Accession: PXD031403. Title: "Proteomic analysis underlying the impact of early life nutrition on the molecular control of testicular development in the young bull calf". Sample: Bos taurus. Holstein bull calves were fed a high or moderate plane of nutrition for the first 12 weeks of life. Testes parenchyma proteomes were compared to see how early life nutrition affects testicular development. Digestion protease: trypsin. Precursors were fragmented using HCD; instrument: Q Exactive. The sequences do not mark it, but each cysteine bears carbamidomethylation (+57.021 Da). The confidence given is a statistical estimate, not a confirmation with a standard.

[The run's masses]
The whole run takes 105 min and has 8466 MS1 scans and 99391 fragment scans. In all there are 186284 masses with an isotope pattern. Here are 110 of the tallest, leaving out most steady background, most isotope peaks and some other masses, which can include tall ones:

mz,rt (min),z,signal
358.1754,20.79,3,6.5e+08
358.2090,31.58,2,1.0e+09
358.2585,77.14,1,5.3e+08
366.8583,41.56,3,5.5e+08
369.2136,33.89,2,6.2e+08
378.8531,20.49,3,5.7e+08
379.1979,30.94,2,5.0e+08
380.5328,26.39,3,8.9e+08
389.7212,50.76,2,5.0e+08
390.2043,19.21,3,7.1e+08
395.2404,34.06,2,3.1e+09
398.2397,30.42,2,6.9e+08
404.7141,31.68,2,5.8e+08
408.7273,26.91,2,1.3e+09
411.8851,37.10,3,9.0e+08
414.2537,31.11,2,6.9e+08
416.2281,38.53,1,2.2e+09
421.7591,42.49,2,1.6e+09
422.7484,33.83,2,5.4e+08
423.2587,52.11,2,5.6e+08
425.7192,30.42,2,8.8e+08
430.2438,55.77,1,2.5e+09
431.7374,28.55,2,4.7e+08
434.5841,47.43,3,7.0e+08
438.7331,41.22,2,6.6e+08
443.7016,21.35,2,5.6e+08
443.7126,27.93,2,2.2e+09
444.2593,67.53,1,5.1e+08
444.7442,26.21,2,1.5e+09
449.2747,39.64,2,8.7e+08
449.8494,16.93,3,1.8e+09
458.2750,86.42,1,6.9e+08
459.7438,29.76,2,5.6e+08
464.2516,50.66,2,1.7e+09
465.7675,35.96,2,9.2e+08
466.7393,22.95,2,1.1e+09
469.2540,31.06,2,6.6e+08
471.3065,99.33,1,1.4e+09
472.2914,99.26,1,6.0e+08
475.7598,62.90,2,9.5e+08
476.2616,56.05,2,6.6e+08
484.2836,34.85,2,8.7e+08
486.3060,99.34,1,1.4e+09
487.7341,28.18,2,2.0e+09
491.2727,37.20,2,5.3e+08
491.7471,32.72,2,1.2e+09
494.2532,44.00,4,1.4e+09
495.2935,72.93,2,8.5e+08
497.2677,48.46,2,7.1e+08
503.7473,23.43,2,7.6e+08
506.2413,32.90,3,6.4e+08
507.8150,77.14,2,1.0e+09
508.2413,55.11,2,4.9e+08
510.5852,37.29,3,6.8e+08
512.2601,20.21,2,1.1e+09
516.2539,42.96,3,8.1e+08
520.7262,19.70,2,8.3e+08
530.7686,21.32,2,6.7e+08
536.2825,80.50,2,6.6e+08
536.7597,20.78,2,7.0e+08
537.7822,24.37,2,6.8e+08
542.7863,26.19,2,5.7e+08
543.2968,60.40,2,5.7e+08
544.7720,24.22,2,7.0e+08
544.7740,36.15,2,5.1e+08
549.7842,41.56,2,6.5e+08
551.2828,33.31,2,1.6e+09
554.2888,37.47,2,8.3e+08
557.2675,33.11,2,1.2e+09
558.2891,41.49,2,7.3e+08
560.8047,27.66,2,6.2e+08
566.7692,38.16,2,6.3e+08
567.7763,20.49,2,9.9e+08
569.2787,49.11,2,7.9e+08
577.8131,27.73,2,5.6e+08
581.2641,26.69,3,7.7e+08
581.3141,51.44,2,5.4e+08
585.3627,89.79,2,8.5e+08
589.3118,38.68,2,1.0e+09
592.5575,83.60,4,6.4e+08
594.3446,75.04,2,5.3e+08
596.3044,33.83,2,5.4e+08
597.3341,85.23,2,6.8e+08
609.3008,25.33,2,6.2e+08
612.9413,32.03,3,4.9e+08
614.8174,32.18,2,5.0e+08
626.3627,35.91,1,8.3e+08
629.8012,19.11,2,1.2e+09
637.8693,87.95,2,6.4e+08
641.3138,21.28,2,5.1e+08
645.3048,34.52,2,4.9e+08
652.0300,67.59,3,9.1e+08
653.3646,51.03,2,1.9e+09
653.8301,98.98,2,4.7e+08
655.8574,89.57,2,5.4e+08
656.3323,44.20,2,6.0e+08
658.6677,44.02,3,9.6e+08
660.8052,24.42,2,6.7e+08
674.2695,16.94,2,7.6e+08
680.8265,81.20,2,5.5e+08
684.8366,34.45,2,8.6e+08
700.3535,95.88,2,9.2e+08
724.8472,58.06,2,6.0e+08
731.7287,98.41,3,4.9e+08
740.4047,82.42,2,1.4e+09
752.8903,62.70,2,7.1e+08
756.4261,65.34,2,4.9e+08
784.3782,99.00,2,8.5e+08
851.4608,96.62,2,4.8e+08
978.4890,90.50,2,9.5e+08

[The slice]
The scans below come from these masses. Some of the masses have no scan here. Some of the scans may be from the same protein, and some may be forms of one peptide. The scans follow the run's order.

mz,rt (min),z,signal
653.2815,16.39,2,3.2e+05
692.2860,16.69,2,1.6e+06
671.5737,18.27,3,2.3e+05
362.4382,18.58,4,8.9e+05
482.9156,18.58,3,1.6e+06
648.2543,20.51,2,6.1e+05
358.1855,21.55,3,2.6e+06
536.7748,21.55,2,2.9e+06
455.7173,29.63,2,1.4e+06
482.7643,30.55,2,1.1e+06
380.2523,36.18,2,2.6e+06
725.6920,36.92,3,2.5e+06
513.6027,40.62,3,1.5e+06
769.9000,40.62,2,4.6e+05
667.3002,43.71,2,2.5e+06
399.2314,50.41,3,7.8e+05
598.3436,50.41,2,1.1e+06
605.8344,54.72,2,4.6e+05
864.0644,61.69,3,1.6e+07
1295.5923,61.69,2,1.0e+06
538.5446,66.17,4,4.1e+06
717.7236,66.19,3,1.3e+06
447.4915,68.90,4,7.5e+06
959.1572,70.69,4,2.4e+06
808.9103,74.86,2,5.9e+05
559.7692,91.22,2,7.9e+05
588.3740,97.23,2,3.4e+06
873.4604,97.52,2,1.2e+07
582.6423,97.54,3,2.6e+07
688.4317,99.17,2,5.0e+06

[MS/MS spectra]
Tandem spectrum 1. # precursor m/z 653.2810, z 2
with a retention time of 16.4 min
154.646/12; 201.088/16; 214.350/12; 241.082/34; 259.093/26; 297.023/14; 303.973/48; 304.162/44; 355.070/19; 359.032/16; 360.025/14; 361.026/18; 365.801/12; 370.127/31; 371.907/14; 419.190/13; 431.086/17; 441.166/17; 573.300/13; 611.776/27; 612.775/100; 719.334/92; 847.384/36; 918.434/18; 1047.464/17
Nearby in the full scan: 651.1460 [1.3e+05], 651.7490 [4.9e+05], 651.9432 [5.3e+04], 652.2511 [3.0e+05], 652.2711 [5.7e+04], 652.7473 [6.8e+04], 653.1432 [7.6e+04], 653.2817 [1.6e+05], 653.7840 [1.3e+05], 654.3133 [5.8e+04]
Peptide matches: {"EEEAQGGSVDER": "99%"}
Peak annotations:
| m/z | ion |
|---|---|
| 304.162 | y2 |
| 419.190 | y3 |
| 719.334 | y7 |
| 847.384 | y8 |
| 918.434 | y9 |
| 1047.464 | y10 |
| 259.093 | b2 |
| 241.082 | b2-H2O |
| 370.127 | b3-H2O |
| 441.166 | b4-H2O |
| 201.088 | int(EA) |

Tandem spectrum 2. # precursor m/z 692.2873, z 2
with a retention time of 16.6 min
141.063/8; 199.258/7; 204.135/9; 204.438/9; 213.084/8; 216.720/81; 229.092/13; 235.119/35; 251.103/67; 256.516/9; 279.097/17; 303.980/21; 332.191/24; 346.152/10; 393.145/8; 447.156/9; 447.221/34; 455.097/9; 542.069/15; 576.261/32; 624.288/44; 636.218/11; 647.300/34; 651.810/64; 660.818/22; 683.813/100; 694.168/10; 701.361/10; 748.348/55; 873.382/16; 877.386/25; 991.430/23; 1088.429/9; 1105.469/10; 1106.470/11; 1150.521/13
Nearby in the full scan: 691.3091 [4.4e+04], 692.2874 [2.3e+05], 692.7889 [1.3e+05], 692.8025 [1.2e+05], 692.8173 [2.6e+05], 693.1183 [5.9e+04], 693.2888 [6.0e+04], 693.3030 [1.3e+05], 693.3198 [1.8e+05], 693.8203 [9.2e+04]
Peptide matches: {"DYNNETAEN[Deamidated]GGAK": "99%"}
Peak annotations:
| m/z | ion |
|---|---|
| 332.191 | y4 |
| 447.221 | y5 |
| 576.261 | y6 |
| 647.300 | y7 |
| 748.348 | y8 |
| 877.386 | y9 |
| 991.430 | y10 |
| 1105.469 | y11 |
| 279.097 | b2 |
| 393.145 | b3 |
| 636.218 | b5 |
| 1088.429 | y11-NH3 |
| 251.103 | a2 |
| 1106.470 | y11 13C |

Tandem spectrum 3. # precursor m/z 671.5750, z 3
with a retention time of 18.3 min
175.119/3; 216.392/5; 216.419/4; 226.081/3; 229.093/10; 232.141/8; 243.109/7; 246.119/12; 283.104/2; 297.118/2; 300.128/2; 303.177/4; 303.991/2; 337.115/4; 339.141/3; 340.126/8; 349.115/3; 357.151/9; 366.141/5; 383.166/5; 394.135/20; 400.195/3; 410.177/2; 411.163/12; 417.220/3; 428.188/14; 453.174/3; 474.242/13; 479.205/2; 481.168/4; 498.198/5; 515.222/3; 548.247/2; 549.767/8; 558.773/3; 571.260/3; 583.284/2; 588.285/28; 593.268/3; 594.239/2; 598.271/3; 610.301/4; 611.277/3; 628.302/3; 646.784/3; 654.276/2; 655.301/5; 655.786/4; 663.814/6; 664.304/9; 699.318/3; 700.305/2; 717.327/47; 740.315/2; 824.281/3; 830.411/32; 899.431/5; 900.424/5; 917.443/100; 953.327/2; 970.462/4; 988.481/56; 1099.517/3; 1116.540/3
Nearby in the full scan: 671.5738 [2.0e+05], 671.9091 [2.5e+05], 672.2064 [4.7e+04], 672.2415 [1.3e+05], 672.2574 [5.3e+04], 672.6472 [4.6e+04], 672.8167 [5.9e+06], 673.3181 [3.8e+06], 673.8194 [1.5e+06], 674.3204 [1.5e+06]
Peptide matches: {"FSHDGEEEEEDDDCGSR": "90%"}
Peak annotations:
| m/z | ion |
|---|---|
| 175.119 | y1 |
| 479.205 | y4 |
| 594.239 | y5 |
| 824.281 | y7 |
| 953.327 | y8 |

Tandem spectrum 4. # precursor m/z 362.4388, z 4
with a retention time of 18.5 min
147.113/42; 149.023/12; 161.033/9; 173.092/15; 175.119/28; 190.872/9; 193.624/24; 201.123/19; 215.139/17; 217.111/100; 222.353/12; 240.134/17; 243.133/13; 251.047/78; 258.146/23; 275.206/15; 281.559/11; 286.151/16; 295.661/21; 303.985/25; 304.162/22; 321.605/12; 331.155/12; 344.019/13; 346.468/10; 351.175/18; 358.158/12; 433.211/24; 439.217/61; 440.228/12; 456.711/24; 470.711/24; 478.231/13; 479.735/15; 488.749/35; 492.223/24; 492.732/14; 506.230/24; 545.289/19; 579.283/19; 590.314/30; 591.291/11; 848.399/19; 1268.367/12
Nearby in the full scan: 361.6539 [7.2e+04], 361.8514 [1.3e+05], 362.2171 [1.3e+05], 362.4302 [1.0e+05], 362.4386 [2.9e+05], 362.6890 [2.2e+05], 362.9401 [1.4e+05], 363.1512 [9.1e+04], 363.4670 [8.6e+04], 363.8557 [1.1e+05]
Peptide matches: {"IEDIKEEGEEKK": "99%"}
Peak annotations:
| m/z | ion |
|---|---|
| 147.113 | y1 |
| 275.206 | y2 |
| 590.314 | y5 |
| 295.661 | y5++ |
| 848.399 | y7 |
| 488.749 | y8++ |
| 545.289 | y9++ |
| 243.133 | b2 |
| 358.158 | b3 |
| 193.624 | y3-H2O++ |
| 258.146 | y4-H2O++ |
| 351.175 | y6-H2O++ |
| 215.139 | a2 |

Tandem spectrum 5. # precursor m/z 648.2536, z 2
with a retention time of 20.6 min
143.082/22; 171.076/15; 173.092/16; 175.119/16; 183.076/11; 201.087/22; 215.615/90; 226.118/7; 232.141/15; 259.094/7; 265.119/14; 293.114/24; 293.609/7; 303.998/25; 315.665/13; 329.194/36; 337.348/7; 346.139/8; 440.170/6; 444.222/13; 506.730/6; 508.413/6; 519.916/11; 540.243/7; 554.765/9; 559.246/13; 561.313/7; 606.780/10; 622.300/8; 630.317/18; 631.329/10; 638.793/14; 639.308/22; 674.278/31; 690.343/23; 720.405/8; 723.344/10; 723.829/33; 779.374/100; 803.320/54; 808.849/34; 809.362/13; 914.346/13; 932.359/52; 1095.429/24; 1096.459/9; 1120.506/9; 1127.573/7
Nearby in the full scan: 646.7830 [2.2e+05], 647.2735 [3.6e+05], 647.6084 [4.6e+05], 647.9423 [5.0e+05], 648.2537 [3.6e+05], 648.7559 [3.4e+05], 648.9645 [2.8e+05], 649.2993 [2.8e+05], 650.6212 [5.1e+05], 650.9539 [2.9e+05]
Peptide matches: {"EAYEEDDDGPR": "99%"}
Peak annotations:
| m/z | ion |
|---|---|
| 175.119 | y1 |
| 329.194 | y3 |
| 444.222 | y4 |
| 559.246 | y5 |
| 674.278 | y6 |
| 803.320 | y7 |
| 932.359 | y8 |
| 1095.429 | y9 |
| 201.087 | b2 |
| 914.346 | y8-H2O |
| 183.076 | b2-H2O |
| 346.139 | b3-H2O |
| 173.092 | a2 |

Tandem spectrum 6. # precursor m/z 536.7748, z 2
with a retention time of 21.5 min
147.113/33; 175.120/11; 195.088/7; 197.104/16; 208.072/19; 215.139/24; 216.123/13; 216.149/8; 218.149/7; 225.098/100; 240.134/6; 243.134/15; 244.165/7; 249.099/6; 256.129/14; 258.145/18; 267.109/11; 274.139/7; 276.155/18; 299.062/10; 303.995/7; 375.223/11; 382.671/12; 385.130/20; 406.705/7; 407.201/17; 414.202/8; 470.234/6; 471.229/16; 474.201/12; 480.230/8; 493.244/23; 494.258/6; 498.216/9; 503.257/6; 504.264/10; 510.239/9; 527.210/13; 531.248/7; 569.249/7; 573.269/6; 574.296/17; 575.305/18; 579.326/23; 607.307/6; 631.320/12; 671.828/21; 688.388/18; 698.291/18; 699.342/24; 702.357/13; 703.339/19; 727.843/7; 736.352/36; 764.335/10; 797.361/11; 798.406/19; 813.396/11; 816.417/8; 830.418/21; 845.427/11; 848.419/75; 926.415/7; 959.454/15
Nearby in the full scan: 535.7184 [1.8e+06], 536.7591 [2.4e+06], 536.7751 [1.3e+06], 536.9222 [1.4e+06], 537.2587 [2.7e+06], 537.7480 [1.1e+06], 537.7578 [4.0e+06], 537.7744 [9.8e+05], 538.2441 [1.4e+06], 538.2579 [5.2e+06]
Peptide matches: {"IEQAHEAFK": "99%"}
Peak annotations:
| m/z | ion |
|---|---|
| 147.113 | y1 |
| 494.258 | y4 |
| 631.320 | y5 |
| 702.357 | y6 |
| 830.418 | y7 |
| 959.454 | y8 |
| 480.230 | y8++ |
| 243.134 | b2 |
| 813.396 | y7-NH3 |
| 406.705 | y7-H2O++ |
| 407.201 | y7-NH3++ |
| 471.229 | y8-H2O++ |
| 215.139 | a2 |
Likely interfering peptide: SHCIAEVEK (2+, m/z 536.76): b2 225.098, y2 276.155, y3 375.223, b3 385.130, b4 498.216, y4 504.264, b5 569.249, y5 575.305, y6 688.388, b6 698.291, b7 797.361, y7 848.419

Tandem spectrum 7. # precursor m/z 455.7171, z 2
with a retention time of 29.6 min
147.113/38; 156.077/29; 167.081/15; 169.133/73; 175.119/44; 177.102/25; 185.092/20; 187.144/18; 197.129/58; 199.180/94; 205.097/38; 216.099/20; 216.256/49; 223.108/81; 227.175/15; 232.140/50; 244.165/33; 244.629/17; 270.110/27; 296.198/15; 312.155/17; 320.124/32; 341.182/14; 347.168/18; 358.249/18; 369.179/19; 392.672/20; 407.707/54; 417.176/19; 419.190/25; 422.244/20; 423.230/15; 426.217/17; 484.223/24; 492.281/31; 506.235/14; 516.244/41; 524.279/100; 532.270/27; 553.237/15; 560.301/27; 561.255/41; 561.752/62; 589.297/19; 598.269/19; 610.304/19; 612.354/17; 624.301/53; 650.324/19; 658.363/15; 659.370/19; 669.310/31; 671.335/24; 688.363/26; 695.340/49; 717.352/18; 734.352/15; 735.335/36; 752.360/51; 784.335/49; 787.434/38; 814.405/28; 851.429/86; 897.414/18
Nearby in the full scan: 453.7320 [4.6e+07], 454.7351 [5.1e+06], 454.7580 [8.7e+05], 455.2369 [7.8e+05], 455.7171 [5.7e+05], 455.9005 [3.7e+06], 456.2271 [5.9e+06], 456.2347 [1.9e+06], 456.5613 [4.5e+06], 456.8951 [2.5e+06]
Peptide matches: {"TNYLEDR": "90%"}
Peak annotations:
| m/z | ion |
|---|---|
| 175.119 | y1 |
| 419.190 | y3 |
| 532.270 | y4 |
| 695.340 | y5 |
| 216.099 | b2 |

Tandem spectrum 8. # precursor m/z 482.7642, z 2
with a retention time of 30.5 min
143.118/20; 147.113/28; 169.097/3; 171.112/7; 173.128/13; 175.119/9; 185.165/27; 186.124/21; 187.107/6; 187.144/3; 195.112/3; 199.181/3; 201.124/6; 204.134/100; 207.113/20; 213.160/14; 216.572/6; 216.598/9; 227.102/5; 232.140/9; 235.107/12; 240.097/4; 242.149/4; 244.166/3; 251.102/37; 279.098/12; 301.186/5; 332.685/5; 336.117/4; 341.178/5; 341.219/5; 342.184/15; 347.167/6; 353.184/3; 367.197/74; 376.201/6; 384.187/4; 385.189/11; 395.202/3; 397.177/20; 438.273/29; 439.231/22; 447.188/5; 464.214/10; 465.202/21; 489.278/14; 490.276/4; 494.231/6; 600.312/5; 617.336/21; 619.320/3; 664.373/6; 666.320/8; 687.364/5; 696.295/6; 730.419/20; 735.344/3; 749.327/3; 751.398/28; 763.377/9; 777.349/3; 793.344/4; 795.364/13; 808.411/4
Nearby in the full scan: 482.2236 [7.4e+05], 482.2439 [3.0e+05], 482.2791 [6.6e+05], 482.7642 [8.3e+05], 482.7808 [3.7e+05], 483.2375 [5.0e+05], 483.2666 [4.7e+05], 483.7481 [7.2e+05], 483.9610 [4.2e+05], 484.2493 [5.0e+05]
Peptide matches: {"AYLQSVQR": "90%"}
Peak annotations:
| m/z | ion |
|---|---|
| 175.119 | y1 |
| 489.278 | y4 |
| 617.336 | y5 |
| 730.419 | y6 |
| 235.107 | b2 |
| 600.312 | y5-NH3 |
| 207.113 | a2 |

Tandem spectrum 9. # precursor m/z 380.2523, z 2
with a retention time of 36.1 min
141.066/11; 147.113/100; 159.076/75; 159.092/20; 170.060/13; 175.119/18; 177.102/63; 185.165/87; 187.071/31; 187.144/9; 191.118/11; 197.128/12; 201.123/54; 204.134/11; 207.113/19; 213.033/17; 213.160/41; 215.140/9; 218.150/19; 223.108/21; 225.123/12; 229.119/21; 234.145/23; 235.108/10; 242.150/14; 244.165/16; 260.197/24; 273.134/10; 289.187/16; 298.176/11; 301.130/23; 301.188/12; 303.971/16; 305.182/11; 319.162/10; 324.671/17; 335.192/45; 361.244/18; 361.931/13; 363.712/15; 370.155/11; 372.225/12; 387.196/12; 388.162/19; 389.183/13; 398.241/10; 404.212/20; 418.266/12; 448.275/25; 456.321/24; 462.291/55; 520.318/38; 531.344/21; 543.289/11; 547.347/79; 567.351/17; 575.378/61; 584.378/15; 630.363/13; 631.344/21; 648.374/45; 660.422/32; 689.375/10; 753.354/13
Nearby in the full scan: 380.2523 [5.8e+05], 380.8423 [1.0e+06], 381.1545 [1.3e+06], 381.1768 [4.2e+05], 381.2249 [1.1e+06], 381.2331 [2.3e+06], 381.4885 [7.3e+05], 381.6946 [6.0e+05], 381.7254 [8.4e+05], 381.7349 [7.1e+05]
Peptide matches: {"VLVITSK": "95%"}
Peak annotations:
| m/z | ion |
|---|---|
| 147.113 | y1 |
| 234.145 | y2 |
| 335.192 | y3 |
| 448.275 | y4 |
| 547.347 | y5 |
| 660.422 | y6 |
| 213.160 | b2 |
| 185.165 | a2 |
Likely interfering peptide: SYHYWDAAK (3+, m/z 380.84): y2 218.150, y3 289.187, b3 388.162, y4 404.212, y6 753.354

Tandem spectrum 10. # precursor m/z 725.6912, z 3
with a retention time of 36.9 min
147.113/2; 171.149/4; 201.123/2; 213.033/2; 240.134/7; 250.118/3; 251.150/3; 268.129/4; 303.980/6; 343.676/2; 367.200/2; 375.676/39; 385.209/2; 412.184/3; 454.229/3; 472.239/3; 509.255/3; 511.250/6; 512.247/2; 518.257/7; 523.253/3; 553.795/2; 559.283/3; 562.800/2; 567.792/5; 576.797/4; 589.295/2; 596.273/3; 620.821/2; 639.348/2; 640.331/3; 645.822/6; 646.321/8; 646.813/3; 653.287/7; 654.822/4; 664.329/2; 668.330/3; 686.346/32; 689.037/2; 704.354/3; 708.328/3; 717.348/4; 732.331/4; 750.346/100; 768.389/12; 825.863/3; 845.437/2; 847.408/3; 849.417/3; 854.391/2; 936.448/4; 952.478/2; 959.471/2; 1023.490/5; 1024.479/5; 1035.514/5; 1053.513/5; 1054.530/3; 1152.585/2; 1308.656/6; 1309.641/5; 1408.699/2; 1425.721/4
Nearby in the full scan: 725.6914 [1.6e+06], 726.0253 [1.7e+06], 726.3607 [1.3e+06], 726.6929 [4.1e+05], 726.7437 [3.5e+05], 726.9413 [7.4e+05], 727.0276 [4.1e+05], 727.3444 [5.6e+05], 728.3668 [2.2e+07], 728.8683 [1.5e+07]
Peptide matches: {"EKPEANVPSTVSSVPGGSGM[Oxidation]TK": "99%"}
Peak annotations:
| m/z | ion |
|---|---|
| 147.113 | y1 |
| 596.273 | y6 |
| 653.287 | y7 |
| 750.346 | y8 |
| 375.676 | y8++ |
| 849.417 | y9 |
| 936.448 | y10 |
| 1023.490 | y11 |
| 512.247 | y11++ |
| 704.354 | y15++ |
| 959.471 | y20++ |
| 768.389 | b7 |
| 952.478 | b9 |
| 1053.513 | b10 |
| 1152.585 | b11 |
| 576.797 | b11++ |
| 1425.721 | b14 |
| 589.295 | y7-CH4SO |
| 686.346 | y8-CH4SO |
| 732.331 | y8-H2O |
| 343.676 | y8-CH4SO++ |
| 646.813 | y14-H2O++ |
| 240.134 | b2-H2O |
| 1035.514 | b10-H2O |
| 518.257 | b10-H2O++ |
| 567.792 | b11-H2O++ |
| 1308.656 | b13-H2O |
| 1309.641 | b13-NH3 |
| 654.822 | b13-H2O++ |
| 1408.699 | b14-NH3 |
| 201.123 | int(TV) |
| 385.209 | int(VPST) |
| 412.184 | int(PEAN) |
| 472.239 | int(PSTVS) |
| 511.250 | int(PEANV) |

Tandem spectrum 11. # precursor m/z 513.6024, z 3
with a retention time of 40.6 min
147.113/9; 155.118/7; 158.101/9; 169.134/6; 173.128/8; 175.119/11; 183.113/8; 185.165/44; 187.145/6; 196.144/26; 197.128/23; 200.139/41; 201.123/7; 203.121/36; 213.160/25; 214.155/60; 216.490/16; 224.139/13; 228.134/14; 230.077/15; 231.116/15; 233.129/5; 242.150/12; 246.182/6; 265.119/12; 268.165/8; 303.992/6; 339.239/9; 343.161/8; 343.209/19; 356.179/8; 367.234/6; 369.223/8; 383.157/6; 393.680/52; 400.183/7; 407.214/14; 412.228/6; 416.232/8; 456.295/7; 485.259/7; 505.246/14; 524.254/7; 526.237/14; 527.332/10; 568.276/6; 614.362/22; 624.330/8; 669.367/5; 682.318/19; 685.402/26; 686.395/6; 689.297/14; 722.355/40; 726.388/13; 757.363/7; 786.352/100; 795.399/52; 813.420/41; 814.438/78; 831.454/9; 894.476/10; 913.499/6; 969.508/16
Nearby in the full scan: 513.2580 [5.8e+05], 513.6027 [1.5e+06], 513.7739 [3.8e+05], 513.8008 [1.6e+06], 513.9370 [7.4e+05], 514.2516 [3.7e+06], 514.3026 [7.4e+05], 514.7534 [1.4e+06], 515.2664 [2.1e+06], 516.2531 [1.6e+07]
Peptide matches: {"NIDNLGVSGGSLHQK": "99%"}
Peak annotations:
| m/z | ion |
|---|---|
| 147.113 | y1 |
| 412.228 | y3 |
| 669.367 | y6 |
| 407.214 | y8++ |
| 969.508 | y10 |
| 485.259 | y10++ |
| 228.134 | b2 |
| 343.161 | b3 |
| 894.476 | y9-H2O |
| 795.399 | b8-H2O |
| 200.139 | a2 |
| 400.183 | int(DNLG) |
Likely interfering peptide: LVEASALPAR (2+, m/z 513.80): y1 175.119, b2 213.160, y3 343.209, y4 456.295, y5 527.332, y6 614.362, y7 685.402, y8 814.438

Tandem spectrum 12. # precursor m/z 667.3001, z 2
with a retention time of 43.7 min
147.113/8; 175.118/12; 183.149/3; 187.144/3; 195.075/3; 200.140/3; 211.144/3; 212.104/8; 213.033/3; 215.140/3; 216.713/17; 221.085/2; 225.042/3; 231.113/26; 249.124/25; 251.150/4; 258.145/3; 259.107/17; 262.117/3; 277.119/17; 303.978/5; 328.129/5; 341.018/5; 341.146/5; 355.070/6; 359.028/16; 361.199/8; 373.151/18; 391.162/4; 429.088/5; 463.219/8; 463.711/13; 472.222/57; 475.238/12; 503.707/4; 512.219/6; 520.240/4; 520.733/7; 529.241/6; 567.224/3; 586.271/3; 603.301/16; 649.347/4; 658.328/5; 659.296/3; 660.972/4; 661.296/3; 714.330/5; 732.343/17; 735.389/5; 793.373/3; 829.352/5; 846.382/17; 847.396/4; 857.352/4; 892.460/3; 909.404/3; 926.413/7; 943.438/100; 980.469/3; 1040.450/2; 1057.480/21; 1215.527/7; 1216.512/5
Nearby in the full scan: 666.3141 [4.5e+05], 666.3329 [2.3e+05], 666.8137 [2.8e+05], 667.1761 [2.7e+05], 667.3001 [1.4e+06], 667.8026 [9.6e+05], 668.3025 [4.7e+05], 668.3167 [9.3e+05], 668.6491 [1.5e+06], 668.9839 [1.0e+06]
Peptide matches: {"EFNPNEQNWR": "99%"}
Peak annotations:
| m/z | ion |
|---|---|
| 175.118 | y1 |
| 361.199 | y2 |
| 475.238 | y3 |
| 603.301 | y4 |
| 732.343 | y5 |
| 846.382 | y6 |
| 943.438 | y7 |
| 472.222 | y7++ |
| 1057.480 | y8 |
| 529.241 | y8++ |
| 277.119 | b2 |
| 391.162 | b3 |
| 586.271 | y4-NH3 |
| 714.330 | y5-H2O |
| 829.352 | y6-NH3 |
| 926.413 | y7-NH3 |
| 463.219 | y7-H2O++ |
| 463.711 | y7-NH3++ |
| 1040.450 | y8-NH3 |
| 520.240 | y8-H2O++ |
| 520.733 | y8-NH3++ |
| 259.107 | b2-H2O |
| 373.151 | b3-H2O |
| 249.124 | a2 |
| 212.104 | int(NP) |
| 262.117 | int(FN) |
| 341.146 | int(PNE) |

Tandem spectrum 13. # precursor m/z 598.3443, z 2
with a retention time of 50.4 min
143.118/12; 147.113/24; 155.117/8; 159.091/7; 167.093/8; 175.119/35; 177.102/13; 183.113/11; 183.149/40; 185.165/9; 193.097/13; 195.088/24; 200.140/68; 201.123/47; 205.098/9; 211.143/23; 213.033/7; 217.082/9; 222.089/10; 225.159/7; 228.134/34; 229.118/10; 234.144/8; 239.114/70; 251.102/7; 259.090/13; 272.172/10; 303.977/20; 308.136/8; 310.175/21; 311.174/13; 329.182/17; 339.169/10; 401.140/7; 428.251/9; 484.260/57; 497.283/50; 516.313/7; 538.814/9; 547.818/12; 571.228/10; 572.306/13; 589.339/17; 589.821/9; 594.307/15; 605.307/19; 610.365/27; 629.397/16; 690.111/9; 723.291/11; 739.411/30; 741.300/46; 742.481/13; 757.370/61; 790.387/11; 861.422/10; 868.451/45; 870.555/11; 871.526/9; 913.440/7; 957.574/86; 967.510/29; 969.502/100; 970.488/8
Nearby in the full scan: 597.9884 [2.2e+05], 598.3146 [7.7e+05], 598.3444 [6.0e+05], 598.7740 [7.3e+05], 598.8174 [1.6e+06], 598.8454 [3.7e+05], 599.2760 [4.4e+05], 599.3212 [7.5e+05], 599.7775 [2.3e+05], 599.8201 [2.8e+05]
Peptide matches: {"THSQLIIIDR": "99%"}
Peak annotations:
| m/z | ion |
|---|---|
| 175.119 | y1 |
| 516.313 | y4 |
| 629.397 | y5 |
| 742.481 | y6 |
| 957.574 | y8 |
| 547.818 | y9++ |
| 239.114 | b2 |
| 538.814 | y9-H2O++ |
| 308.136 | b3-H2O |
| 589.339 | precursor-H2O++ |
Likely interfering peptide: NLTEELPQPR (2+, m/z 598.82): b2 228.134, y2 272.172, b3 329.182, y4 497.283, y5 610.365, y6 739.411, y7 868.451, y8 969.502

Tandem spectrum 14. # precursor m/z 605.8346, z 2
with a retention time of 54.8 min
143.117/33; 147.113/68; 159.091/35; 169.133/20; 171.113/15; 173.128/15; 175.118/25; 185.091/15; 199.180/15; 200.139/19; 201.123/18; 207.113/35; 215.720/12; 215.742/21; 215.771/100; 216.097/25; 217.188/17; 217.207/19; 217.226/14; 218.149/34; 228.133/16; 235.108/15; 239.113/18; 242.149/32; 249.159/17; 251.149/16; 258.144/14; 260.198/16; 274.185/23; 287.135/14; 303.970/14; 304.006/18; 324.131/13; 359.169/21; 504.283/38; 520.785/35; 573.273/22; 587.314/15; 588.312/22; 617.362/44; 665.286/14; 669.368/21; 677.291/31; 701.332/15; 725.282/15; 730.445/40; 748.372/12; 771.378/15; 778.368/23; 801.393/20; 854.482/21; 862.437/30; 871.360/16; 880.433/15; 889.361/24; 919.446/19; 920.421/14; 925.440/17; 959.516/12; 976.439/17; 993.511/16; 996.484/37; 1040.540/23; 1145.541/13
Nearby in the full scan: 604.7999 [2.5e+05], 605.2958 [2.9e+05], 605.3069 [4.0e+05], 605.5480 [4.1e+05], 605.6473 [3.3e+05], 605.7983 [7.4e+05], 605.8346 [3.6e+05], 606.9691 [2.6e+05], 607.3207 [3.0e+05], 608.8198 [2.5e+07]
Peptide matches: {"GLGECHLLLAK": "99%"}
Peak annotations:
| m/z | ion |
|---|---|
| 147.113 | y1 |
| 218.149 | y2 |
| 854.482 | y7 |
| 1040.540 | y9 |
| 520.785 | y9++ |
| 171.113 | b2 |
| 228.133 | b3 |
| 880.433 | b8 |
| 993.511 | b9 |
| 201.123 | y2-NH3 |
| 862.437 | b8-H2O |
| 143.117 | a2 |
| 200.139 | a3 |

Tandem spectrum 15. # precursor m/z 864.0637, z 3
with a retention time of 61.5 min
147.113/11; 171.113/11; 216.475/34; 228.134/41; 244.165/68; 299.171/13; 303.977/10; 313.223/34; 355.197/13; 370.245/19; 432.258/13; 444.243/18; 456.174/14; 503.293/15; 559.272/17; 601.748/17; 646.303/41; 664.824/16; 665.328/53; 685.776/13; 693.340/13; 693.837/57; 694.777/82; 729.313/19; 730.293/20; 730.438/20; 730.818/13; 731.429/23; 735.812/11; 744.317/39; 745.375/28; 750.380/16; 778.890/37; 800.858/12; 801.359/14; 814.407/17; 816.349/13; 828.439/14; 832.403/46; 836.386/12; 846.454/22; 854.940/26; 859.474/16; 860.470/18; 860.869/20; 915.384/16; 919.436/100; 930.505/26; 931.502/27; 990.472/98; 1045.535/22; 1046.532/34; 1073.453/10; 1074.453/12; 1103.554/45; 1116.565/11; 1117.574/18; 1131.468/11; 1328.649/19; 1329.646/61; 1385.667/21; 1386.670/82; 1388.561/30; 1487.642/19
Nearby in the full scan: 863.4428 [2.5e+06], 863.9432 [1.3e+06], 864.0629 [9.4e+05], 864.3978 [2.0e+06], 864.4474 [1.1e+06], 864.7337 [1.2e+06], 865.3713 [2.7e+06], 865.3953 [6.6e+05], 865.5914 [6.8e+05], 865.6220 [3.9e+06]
Peptide matches: {"GAESEDARQEEADVLASSVSDAEPK": "99%"}
Peak annotations:
| m/z | ion |
|---|---|
| 147.113 | y1 |
| 244.165 | y2 |
| 444.243 | y4 |
| 559.272 | y5 |
| 646.303 | y6 |
| 745.375 | y7 |
| 832.403 | y8 |
| 919.436 | y9 |
| 990.472 | y10 |
| 1103.554 | y11 |
| 816.349 | b8 |
| 1073.453 | b10 |
| 601.748 | b11++ |
| 1388.561 | b13 |
| 694.777 | b13++ |
| 744.317 | b14++ |
| 800.858 | b15++ |
| 355.197 | y3-H2O |
| 456.174 | b5-H2O |
| 685.776 | b13-H2O++ |
| 801.359 | b15++ 13C |
| 1074.453 | b10 13C |
Likely interfering peptide: VAGLGPDADAEGGLAGTVR (2+, m/z 863.44): b2 171.113, b3 228.134, y4 432.258, y5 503.293, y10 930.505, y12 1116.565, y14 1328.649, y15 1385.667

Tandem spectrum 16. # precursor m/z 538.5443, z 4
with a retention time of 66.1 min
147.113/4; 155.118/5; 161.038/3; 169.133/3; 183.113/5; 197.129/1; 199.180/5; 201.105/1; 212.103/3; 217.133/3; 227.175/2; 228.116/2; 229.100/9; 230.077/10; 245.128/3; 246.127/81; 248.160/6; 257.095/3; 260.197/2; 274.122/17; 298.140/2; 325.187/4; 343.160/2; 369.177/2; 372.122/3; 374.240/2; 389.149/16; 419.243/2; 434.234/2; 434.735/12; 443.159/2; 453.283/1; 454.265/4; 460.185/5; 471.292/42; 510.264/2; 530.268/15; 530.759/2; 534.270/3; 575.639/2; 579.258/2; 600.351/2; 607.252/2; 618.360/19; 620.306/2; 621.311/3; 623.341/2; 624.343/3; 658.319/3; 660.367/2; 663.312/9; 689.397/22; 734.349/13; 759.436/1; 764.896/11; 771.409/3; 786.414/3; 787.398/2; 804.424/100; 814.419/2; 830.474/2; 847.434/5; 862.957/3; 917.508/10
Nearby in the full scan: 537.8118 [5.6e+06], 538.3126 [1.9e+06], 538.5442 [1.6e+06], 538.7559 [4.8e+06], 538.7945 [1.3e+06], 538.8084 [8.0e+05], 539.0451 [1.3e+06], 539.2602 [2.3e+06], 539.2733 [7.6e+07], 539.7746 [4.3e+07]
Peptide matches: {"IIEAPVPEREIEEIKEEK": "90%"}
Peak annotations:
| m/z | ion |
|---|---|
| 147.113 | y1 |
| 764.896 | y12++ |
| 510.264 | y12+++ |
| 862.957 | y14++ |
| 575.639 | y14+++ |
| 227.175 | b2 |
| 199.180 | a2 |
Likely interfering peptide: DNLAEDIMR (2+, m/z 538.76): b2 230.077, b3 343.160, y3 419.243, y4 534.270, y5 663.312, y6 734.349, y7 847.434

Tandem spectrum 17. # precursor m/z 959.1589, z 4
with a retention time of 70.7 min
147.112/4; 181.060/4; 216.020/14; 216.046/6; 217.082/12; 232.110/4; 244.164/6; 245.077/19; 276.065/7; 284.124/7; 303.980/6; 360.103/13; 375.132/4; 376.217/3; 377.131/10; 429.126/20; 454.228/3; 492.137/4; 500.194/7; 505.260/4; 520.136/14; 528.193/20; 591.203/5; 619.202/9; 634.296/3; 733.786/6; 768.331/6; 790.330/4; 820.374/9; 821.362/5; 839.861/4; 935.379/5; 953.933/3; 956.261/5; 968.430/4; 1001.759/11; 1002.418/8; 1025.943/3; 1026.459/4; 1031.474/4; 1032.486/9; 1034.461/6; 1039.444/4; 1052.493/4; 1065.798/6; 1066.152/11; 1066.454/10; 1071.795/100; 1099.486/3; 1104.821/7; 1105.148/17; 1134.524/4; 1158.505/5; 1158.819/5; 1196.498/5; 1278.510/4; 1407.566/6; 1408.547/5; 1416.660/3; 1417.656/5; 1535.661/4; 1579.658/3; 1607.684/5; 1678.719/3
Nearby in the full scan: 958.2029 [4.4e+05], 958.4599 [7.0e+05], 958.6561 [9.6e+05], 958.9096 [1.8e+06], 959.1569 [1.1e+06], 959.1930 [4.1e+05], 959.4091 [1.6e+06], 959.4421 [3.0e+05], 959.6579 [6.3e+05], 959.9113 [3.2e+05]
Peptide matches: {"DEDCVPLGGECHEDDINELVKEDEVDGEEETQK as its M+2 isotope": "98%"}
Peak annotations:
| m/z | ion |
|---|---|
| 147.112 | y1 |
| 376.217 | y3 |
| 505.260 | y4 |
| 634.296 | y5 |
| 820.374 | y7 |
| 935.379 | y8 |
| 1034.461 | y9 |
| 1278.510 | y11 |
| 1407.566 | y12 |
| 1535.661 | y13 |
| 768.331 | y13++ |
| 1052.493 | y18++ |
| 1001.759 | y26+++ |
| 1039.444 | y27+++ |
| 1071.795 | y28+++ |
| 1104.821 | y29+++ |
| 1196.498 | y31+++ |
| 245.077 | b2 |
| 360.103 | b3 |
| 520.136 | b4 |
| 619.202 | b5 |
| 1158.505 | y20-H2O++ |
| 217.082 | a2 |
| 492.137 | a4 |
| 591.203 | a5 |
| 276.065 | int(DC) |
| 375.132 | int(DCV) |
| 454.228 | int(PLGGE) |
| 1105.148 | y29+++ 13C |

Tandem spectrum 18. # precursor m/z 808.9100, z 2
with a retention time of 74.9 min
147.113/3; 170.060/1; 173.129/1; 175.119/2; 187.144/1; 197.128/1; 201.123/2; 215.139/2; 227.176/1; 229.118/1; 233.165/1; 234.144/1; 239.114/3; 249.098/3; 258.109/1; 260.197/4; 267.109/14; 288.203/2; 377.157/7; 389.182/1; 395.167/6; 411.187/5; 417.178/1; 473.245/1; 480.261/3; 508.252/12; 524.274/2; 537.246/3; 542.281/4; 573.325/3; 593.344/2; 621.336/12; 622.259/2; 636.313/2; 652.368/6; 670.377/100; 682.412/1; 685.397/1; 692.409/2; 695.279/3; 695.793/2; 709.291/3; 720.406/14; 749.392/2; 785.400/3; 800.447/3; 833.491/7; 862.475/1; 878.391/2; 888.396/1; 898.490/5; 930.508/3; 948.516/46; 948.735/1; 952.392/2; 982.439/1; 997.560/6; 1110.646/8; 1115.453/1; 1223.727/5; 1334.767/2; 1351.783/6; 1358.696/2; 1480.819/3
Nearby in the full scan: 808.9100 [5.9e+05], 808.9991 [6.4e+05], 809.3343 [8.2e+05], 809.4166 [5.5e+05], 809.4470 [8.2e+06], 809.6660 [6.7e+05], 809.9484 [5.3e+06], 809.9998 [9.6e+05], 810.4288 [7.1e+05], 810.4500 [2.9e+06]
Peptide matches: {"DILEDAIDNRLDSK": "45%", "something unlisted": "55%"}
Peak annotations:
| m/z | ion |
|---|---|
| 147.113 | y1 |
| 234.144 | y2 |
| 229.118 | b2 |
| 982.439 | b9-NH3 |
| 201.123 | a2 |
Likely interfering peptide: HEQILVLDPPTDLK (2+, m/z 809.45): y2 260.197, b2 267.109, b3 395.167, b4 508.252, y5 573.325, b5 621.336, y6 670.377, b6 720.406, y7 785.400, b7 833.491, y8 898.490, b8 948.516, y9 997.560, y10 1110.646, y11 1223.727, y12 1351.783, b12 1358.696, y13 1480.819

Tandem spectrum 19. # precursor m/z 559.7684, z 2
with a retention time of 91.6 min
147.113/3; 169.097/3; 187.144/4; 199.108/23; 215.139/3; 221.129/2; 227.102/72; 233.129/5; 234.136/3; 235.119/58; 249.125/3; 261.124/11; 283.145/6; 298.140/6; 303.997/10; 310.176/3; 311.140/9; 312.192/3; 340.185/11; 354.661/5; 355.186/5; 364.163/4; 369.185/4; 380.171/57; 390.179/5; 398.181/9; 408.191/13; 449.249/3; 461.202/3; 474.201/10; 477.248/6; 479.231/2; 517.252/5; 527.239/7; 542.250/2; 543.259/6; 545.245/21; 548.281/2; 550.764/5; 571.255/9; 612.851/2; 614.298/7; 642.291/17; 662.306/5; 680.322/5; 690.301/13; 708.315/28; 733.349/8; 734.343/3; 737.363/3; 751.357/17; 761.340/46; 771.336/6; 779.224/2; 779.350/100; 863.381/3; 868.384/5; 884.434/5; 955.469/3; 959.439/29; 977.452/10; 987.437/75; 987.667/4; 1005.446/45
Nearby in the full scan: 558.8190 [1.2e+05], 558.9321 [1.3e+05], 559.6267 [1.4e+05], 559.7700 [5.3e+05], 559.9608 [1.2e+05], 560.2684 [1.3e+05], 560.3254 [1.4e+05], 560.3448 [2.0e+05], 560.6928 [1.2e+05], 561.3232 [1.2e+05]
Peptide matches: {"ELPHM[Oxidation]QYGK": "70%", "something unlisted": "30%"}
Peak annotations:
| m/z | ion |
|---|---|
| 147.113 | y1 |
| 642.291 | y5 |
| 779.350 | y6 |
| 390.179 | y6++ |
| 340.185 | b3 |
| 477.248 | b4 |
| 215.139 | a2 |
| 312.192 | a3 |
| 449.249 | a4 |
| 550.764 | precursor-H2O++ |

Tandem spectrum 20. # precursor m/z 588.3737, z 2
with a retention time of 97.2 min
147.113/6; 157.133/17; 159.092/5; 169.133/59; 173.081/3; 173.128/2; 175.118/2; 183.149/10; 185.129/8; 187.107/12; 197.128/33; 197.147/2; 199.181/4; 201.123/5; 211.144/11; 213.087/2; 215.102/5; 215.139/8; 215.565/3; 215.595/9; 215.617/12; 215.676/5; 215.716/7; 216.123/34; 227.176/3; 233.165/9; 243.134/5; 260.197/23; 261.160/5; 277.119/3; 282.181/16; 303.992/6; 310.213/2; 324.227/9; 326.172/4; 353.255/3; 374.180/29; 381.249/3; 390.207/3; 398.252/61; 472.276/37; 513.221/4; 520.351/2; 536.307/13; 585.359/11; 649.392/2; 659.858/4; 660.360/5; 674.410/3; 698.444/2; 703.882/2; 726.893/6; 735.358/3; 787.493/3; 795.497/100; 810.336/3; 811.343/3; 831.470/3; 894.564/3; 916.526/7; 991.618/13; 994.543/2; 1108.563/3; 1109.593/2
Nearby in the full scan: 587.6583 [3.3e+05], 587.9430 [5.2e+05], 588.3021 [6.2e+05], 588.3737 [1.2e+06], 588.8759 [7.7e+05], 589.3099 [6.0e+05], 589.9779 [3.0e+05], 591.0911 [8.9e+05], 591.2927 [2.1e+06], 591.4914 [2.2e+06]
Peptide matches: {"ALPVPIIPDLK": "99%"}
Peak annotations:
| m/z | ion |
|---|---|
| 147.113 | y1 |
| 260.197 | y2 |
| 472.276 | y4 |
| 585.359 | y5 |
| 698.444 | y6 |
| 795.497 | y7 |
| 398.252 | y7++ |
| 894.564 | y8 |
| 991.618 | y9 |
| 185.129 | b2 |
| 282.181 | b3 |
| 381.249 | b4 |
| 157.133 | a2 |
| 353.255 | a4 |
| 169.133 | int(PV-CO) |
| 183.149 | int(LP-CO) |
| 197.128 | int(PV) |
| 199.181 | int(II-CO) |
| 211.144 | int(LP) |
| 213.087 | int(PD) |
| 227.176 | int(II) |
| 310.213 | int(LPV) |
| 324.227 | int(PII) |
| 326.172 | int(IPD) |
| 520.351 | int(PVPII) |
| 536.307 | int(PIIPD) |
| 649.392 | int(PIIPDL) |

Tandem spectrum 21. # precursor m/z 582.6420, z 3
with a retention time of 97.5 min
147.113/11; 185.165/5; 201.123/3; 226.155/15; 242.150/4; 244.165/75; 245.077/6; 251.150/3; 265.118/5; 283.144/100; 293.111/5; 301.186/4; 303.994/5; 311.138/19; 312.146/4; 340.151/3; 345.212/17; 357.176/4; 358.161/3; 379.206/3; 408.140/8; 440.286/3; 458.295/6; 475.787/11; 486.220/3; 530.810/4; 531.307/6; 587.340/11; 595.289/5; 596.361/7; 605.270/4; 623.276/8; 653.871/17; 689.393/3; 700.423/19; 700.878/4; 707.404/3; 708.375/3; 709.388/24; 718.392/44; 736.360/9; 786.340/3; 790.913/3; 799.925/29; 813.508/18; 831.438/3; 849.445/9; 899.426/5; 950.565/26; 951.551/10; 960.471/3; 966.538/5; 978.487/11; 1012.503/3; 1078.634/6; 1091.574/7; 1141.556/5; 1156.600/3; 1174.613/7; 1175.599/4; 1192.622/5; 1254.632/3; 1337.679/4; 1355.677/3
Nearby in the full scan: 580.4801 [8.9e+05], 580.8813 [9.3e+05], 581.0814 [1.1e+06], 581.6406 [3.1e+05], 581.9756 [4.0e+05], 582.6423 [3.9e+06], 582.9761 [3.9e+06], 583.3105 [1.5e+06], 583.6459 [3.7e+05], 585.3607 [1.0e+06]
Peptide matches: {"FYEDLQHLLEITPK": "99%"}
Peak annotations:
| m/z | ion |
|---|---|
| 147.113 | y1 |
| 244.165 | y2 |
| 345.212 | y3 |
| 458.295 | y4 |
| 587.340 | y5 |
| 700.423 | y6 |
| 813.508 | y7 |
| 950.565 | y8 |
| 475.787 | y8++ |
| 1078.634 | y9 |
| 596.361 | y10++ |
| 653.871 | y11++ |
| 718.392 | y12++ |
| 799.925 | y13++ |
| 311.138 | b2 |
| 226.155 | y2-H2O |
| 440.286 | y4-H2O |
| 530.810 | y9-H2O++ |
| 531.307 | y9-NH3++ |
| 709.388 | y12-H2O++ |
| 790.913 | y13-H2O++ |
| 1141.556 | b9-H2O |
| 283.144 | a2 |
| 242.150 | int(LQ) |
| 245.077 | int(ED) |
| 251.150 | int(HL) |
| 265.118 | int(YE-CO) |
| 293.111 | int(YE) |
| 340.151 | int(EDL-H2O) |
| 357.176 | int(DLQ) |
| 358.161 | int(EDL) |
| 379.206 | int(LQH) |
| 408.140 | int(YED) |
| 486.220 | int(EDLQ) |

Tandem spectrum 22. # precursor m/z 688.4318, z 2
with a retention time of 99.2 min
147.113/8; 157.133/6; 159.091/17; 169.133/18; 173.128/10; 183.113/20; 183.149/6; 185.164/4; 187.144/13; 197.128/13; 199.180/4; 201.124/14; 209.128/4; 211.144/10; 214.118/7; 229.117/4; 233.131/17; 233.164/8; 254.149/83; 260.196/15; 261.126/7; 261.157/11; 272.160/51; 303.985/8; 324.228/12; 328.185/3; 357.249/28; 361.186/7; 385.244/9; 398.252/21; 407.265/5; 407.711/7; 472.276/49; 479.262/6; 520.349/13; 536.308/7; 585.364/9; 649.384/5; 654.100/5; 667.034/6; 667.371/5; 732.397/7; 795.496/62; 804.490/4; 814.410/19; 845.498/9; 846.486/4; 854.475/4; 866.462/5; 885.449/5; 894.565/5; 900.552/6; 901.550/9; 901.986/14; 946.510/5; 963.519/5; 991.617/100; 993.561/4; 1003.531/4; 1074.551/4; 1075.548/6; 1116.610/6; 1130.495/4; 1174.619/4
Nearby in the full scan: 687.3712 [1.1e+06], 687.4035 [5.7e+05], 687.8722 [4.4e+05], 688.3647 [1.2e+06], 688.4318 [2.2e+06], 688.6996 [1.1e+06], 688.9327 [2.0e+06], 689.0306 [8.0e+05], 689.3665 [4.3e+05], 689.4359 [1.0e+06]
Relative to scan 20, the neutral mass is about 200.12 Da heavier. Shared peaks include that scan's y1, y2, y4, y5, y7, y7++, y8 and y9. Shifted by that mass: scan 20's b2 to 385.244 (b4 here).
Peptide matches: {"LSALPVPIIPDLK": "99%"}
Peak annotations:
| m/z | ion |
|---|---|
| 147.113 | y1 |
| 260.196 | y2 |
| 472.276 | y4 |
| 585.364 | y5 |
| 795.496 | y7 |
| 398.252 | y7++ |
| 894.565 | y8 |
| 991.617 | y9 |
| 201.124 | b2 |
| 272.160 | b3 |
| 385.244 | b4 |
| 183.113 | b2-H2O |
| 254.149 | b3-H2O |
| 173.128 | a2 |
| 357.249 | a4 |
| 169.133 | int(PV-CO) |
| 183.149 | int(LP-CO) |
| 197.128 | int(PV) |
| 211.144 | int(LP) |
| 229.117 | int(DL) |
| 324.228 | int(PII) |
| 407.265 | int(LPVP) |
| 520.349 | int(PVPII) |
| 536.308 | int(PIIPD) |

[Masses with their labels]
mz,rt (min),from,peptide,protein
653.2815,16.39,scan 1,EEEAQGGSVDER,ZC3H14
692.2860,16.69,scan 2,DYNNETAEN[Deamidated]GGAK,HMGN5
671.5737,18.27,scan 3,FSHDGEEEEEDDDCGSR,ZC3H14
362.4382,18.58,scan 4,IEDIKEEGEEKK,HMGN5
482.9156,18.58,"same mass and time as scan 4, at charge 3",IEDIKEEGEEKK,HMGN5
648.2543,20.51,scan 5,EAYEEDDDGPR,DNAJA4
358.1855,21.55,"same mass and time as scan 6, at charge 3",IEQAHEAFK,SKIC3
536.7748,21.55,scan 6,IEQAHEAFK,SKIC3
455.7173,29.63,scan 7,TNYLEDR,STXBP3
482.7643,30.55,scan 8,AYLQSVQR,LMF1
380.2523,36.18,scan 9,VLVITSK,DNAJA4
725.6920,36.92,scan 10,EKPEANVPSTVSSVPGGSGM[Oxidation]TK,CFDP2
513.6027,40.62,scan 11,NIDNLGVSGGSLHQK,SKIC3
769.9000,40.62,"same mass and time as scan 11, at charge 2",NIDNLGVSGGSLHQK,SKIC3
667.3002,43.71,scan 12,EFNPNEQNWR,DNAJA4
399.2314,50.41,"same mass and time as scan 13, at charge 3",THSQLIIIDR,STXBP3
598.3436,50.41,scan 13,THSQLIIIDR,STXBP3
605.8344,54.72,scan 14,GLGECHLLLAK,SKIC3
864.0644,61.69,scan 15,GAESEDARQEEADVLASSVSDAEPK,CFDP2
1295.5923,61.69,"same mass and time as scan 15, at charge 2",GAESEDARQEEADVLASSVSDAEPK,CFDP2
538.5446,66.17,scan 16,IIEAPVPEREIEEIKEEK,HMGN5
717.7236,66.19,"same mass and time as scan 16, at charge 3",IIEAPVPEREIEEIKEEK,HMGN5
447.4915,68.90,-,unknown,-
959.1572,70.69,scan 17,DEDCVPLGGECHEDDINELVKEDEVDGEEETQK as its M+2 isotope,CFDP2
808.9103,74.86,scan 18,DILEDAIDNRLDSK (only a guess),"STXBP3, if the peptide is right"
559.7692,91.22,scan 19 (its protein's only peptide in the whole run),ELPHM[Oxidation]QYGK (uncertain),"COL8A1, if the peptide is right (rests on one peptide)"
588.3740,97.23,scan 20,ALPVPIIPDLK,HMGN5
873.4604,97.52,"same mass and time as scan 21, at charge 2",FYEDLQHLLEITPK,CFDP2
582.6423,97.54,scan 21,FYEDLQHLLEITPK,CFDP2
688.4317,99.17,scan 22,LSALPVPIIPDLK,HMGN5

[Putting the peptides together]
- Scans 1 and 3: 2 peptides of Zinc finger CCCH domain-containing protein 14 (ZC3H14, Q3ZC82). These scans cover residues 308-324 and 414-425 of its 735 residues.
- Scans 2, 4, 16, 20 and 22: 5 peptides of High mobility group nucleosome binding domain 5 (HMGN5, A0A3Q1LWS9). These scans cover residues 23-35 and 73-115 of its 299 residues.
- Scans 5, 9 and 12: 3 peptides of DnaJ heat shock protein family (Hsp40) member A4 (DNAJA4, F1N6Q0). These scans cover residues 467-473, 548-557 and 561-571 of its 579 residues.
- Scans 6, 11 and 14: 3 peptides of Superkiller complex protein 3 (SKIC3, A0A3Q1M8Y4). These scans cover residues 544-558, 880-890 and 1086-1094 of its 1772 residues.
- Scans 7 and 13: 2 peptides of Syntaxin-binding protein 3 (STXBP3, A3KMZ0). These scans cover residues 231-240 and 519-525 of its 592 residues. Scan 18 may belong here too.
- Scans 10, 15, 17 and 21: 4 peptides of Craniofacial development protein 2 (CFDP2, O02751). These scans cover residues 14-46, 98-122, 360-373 and 520-541 of its 592 residues.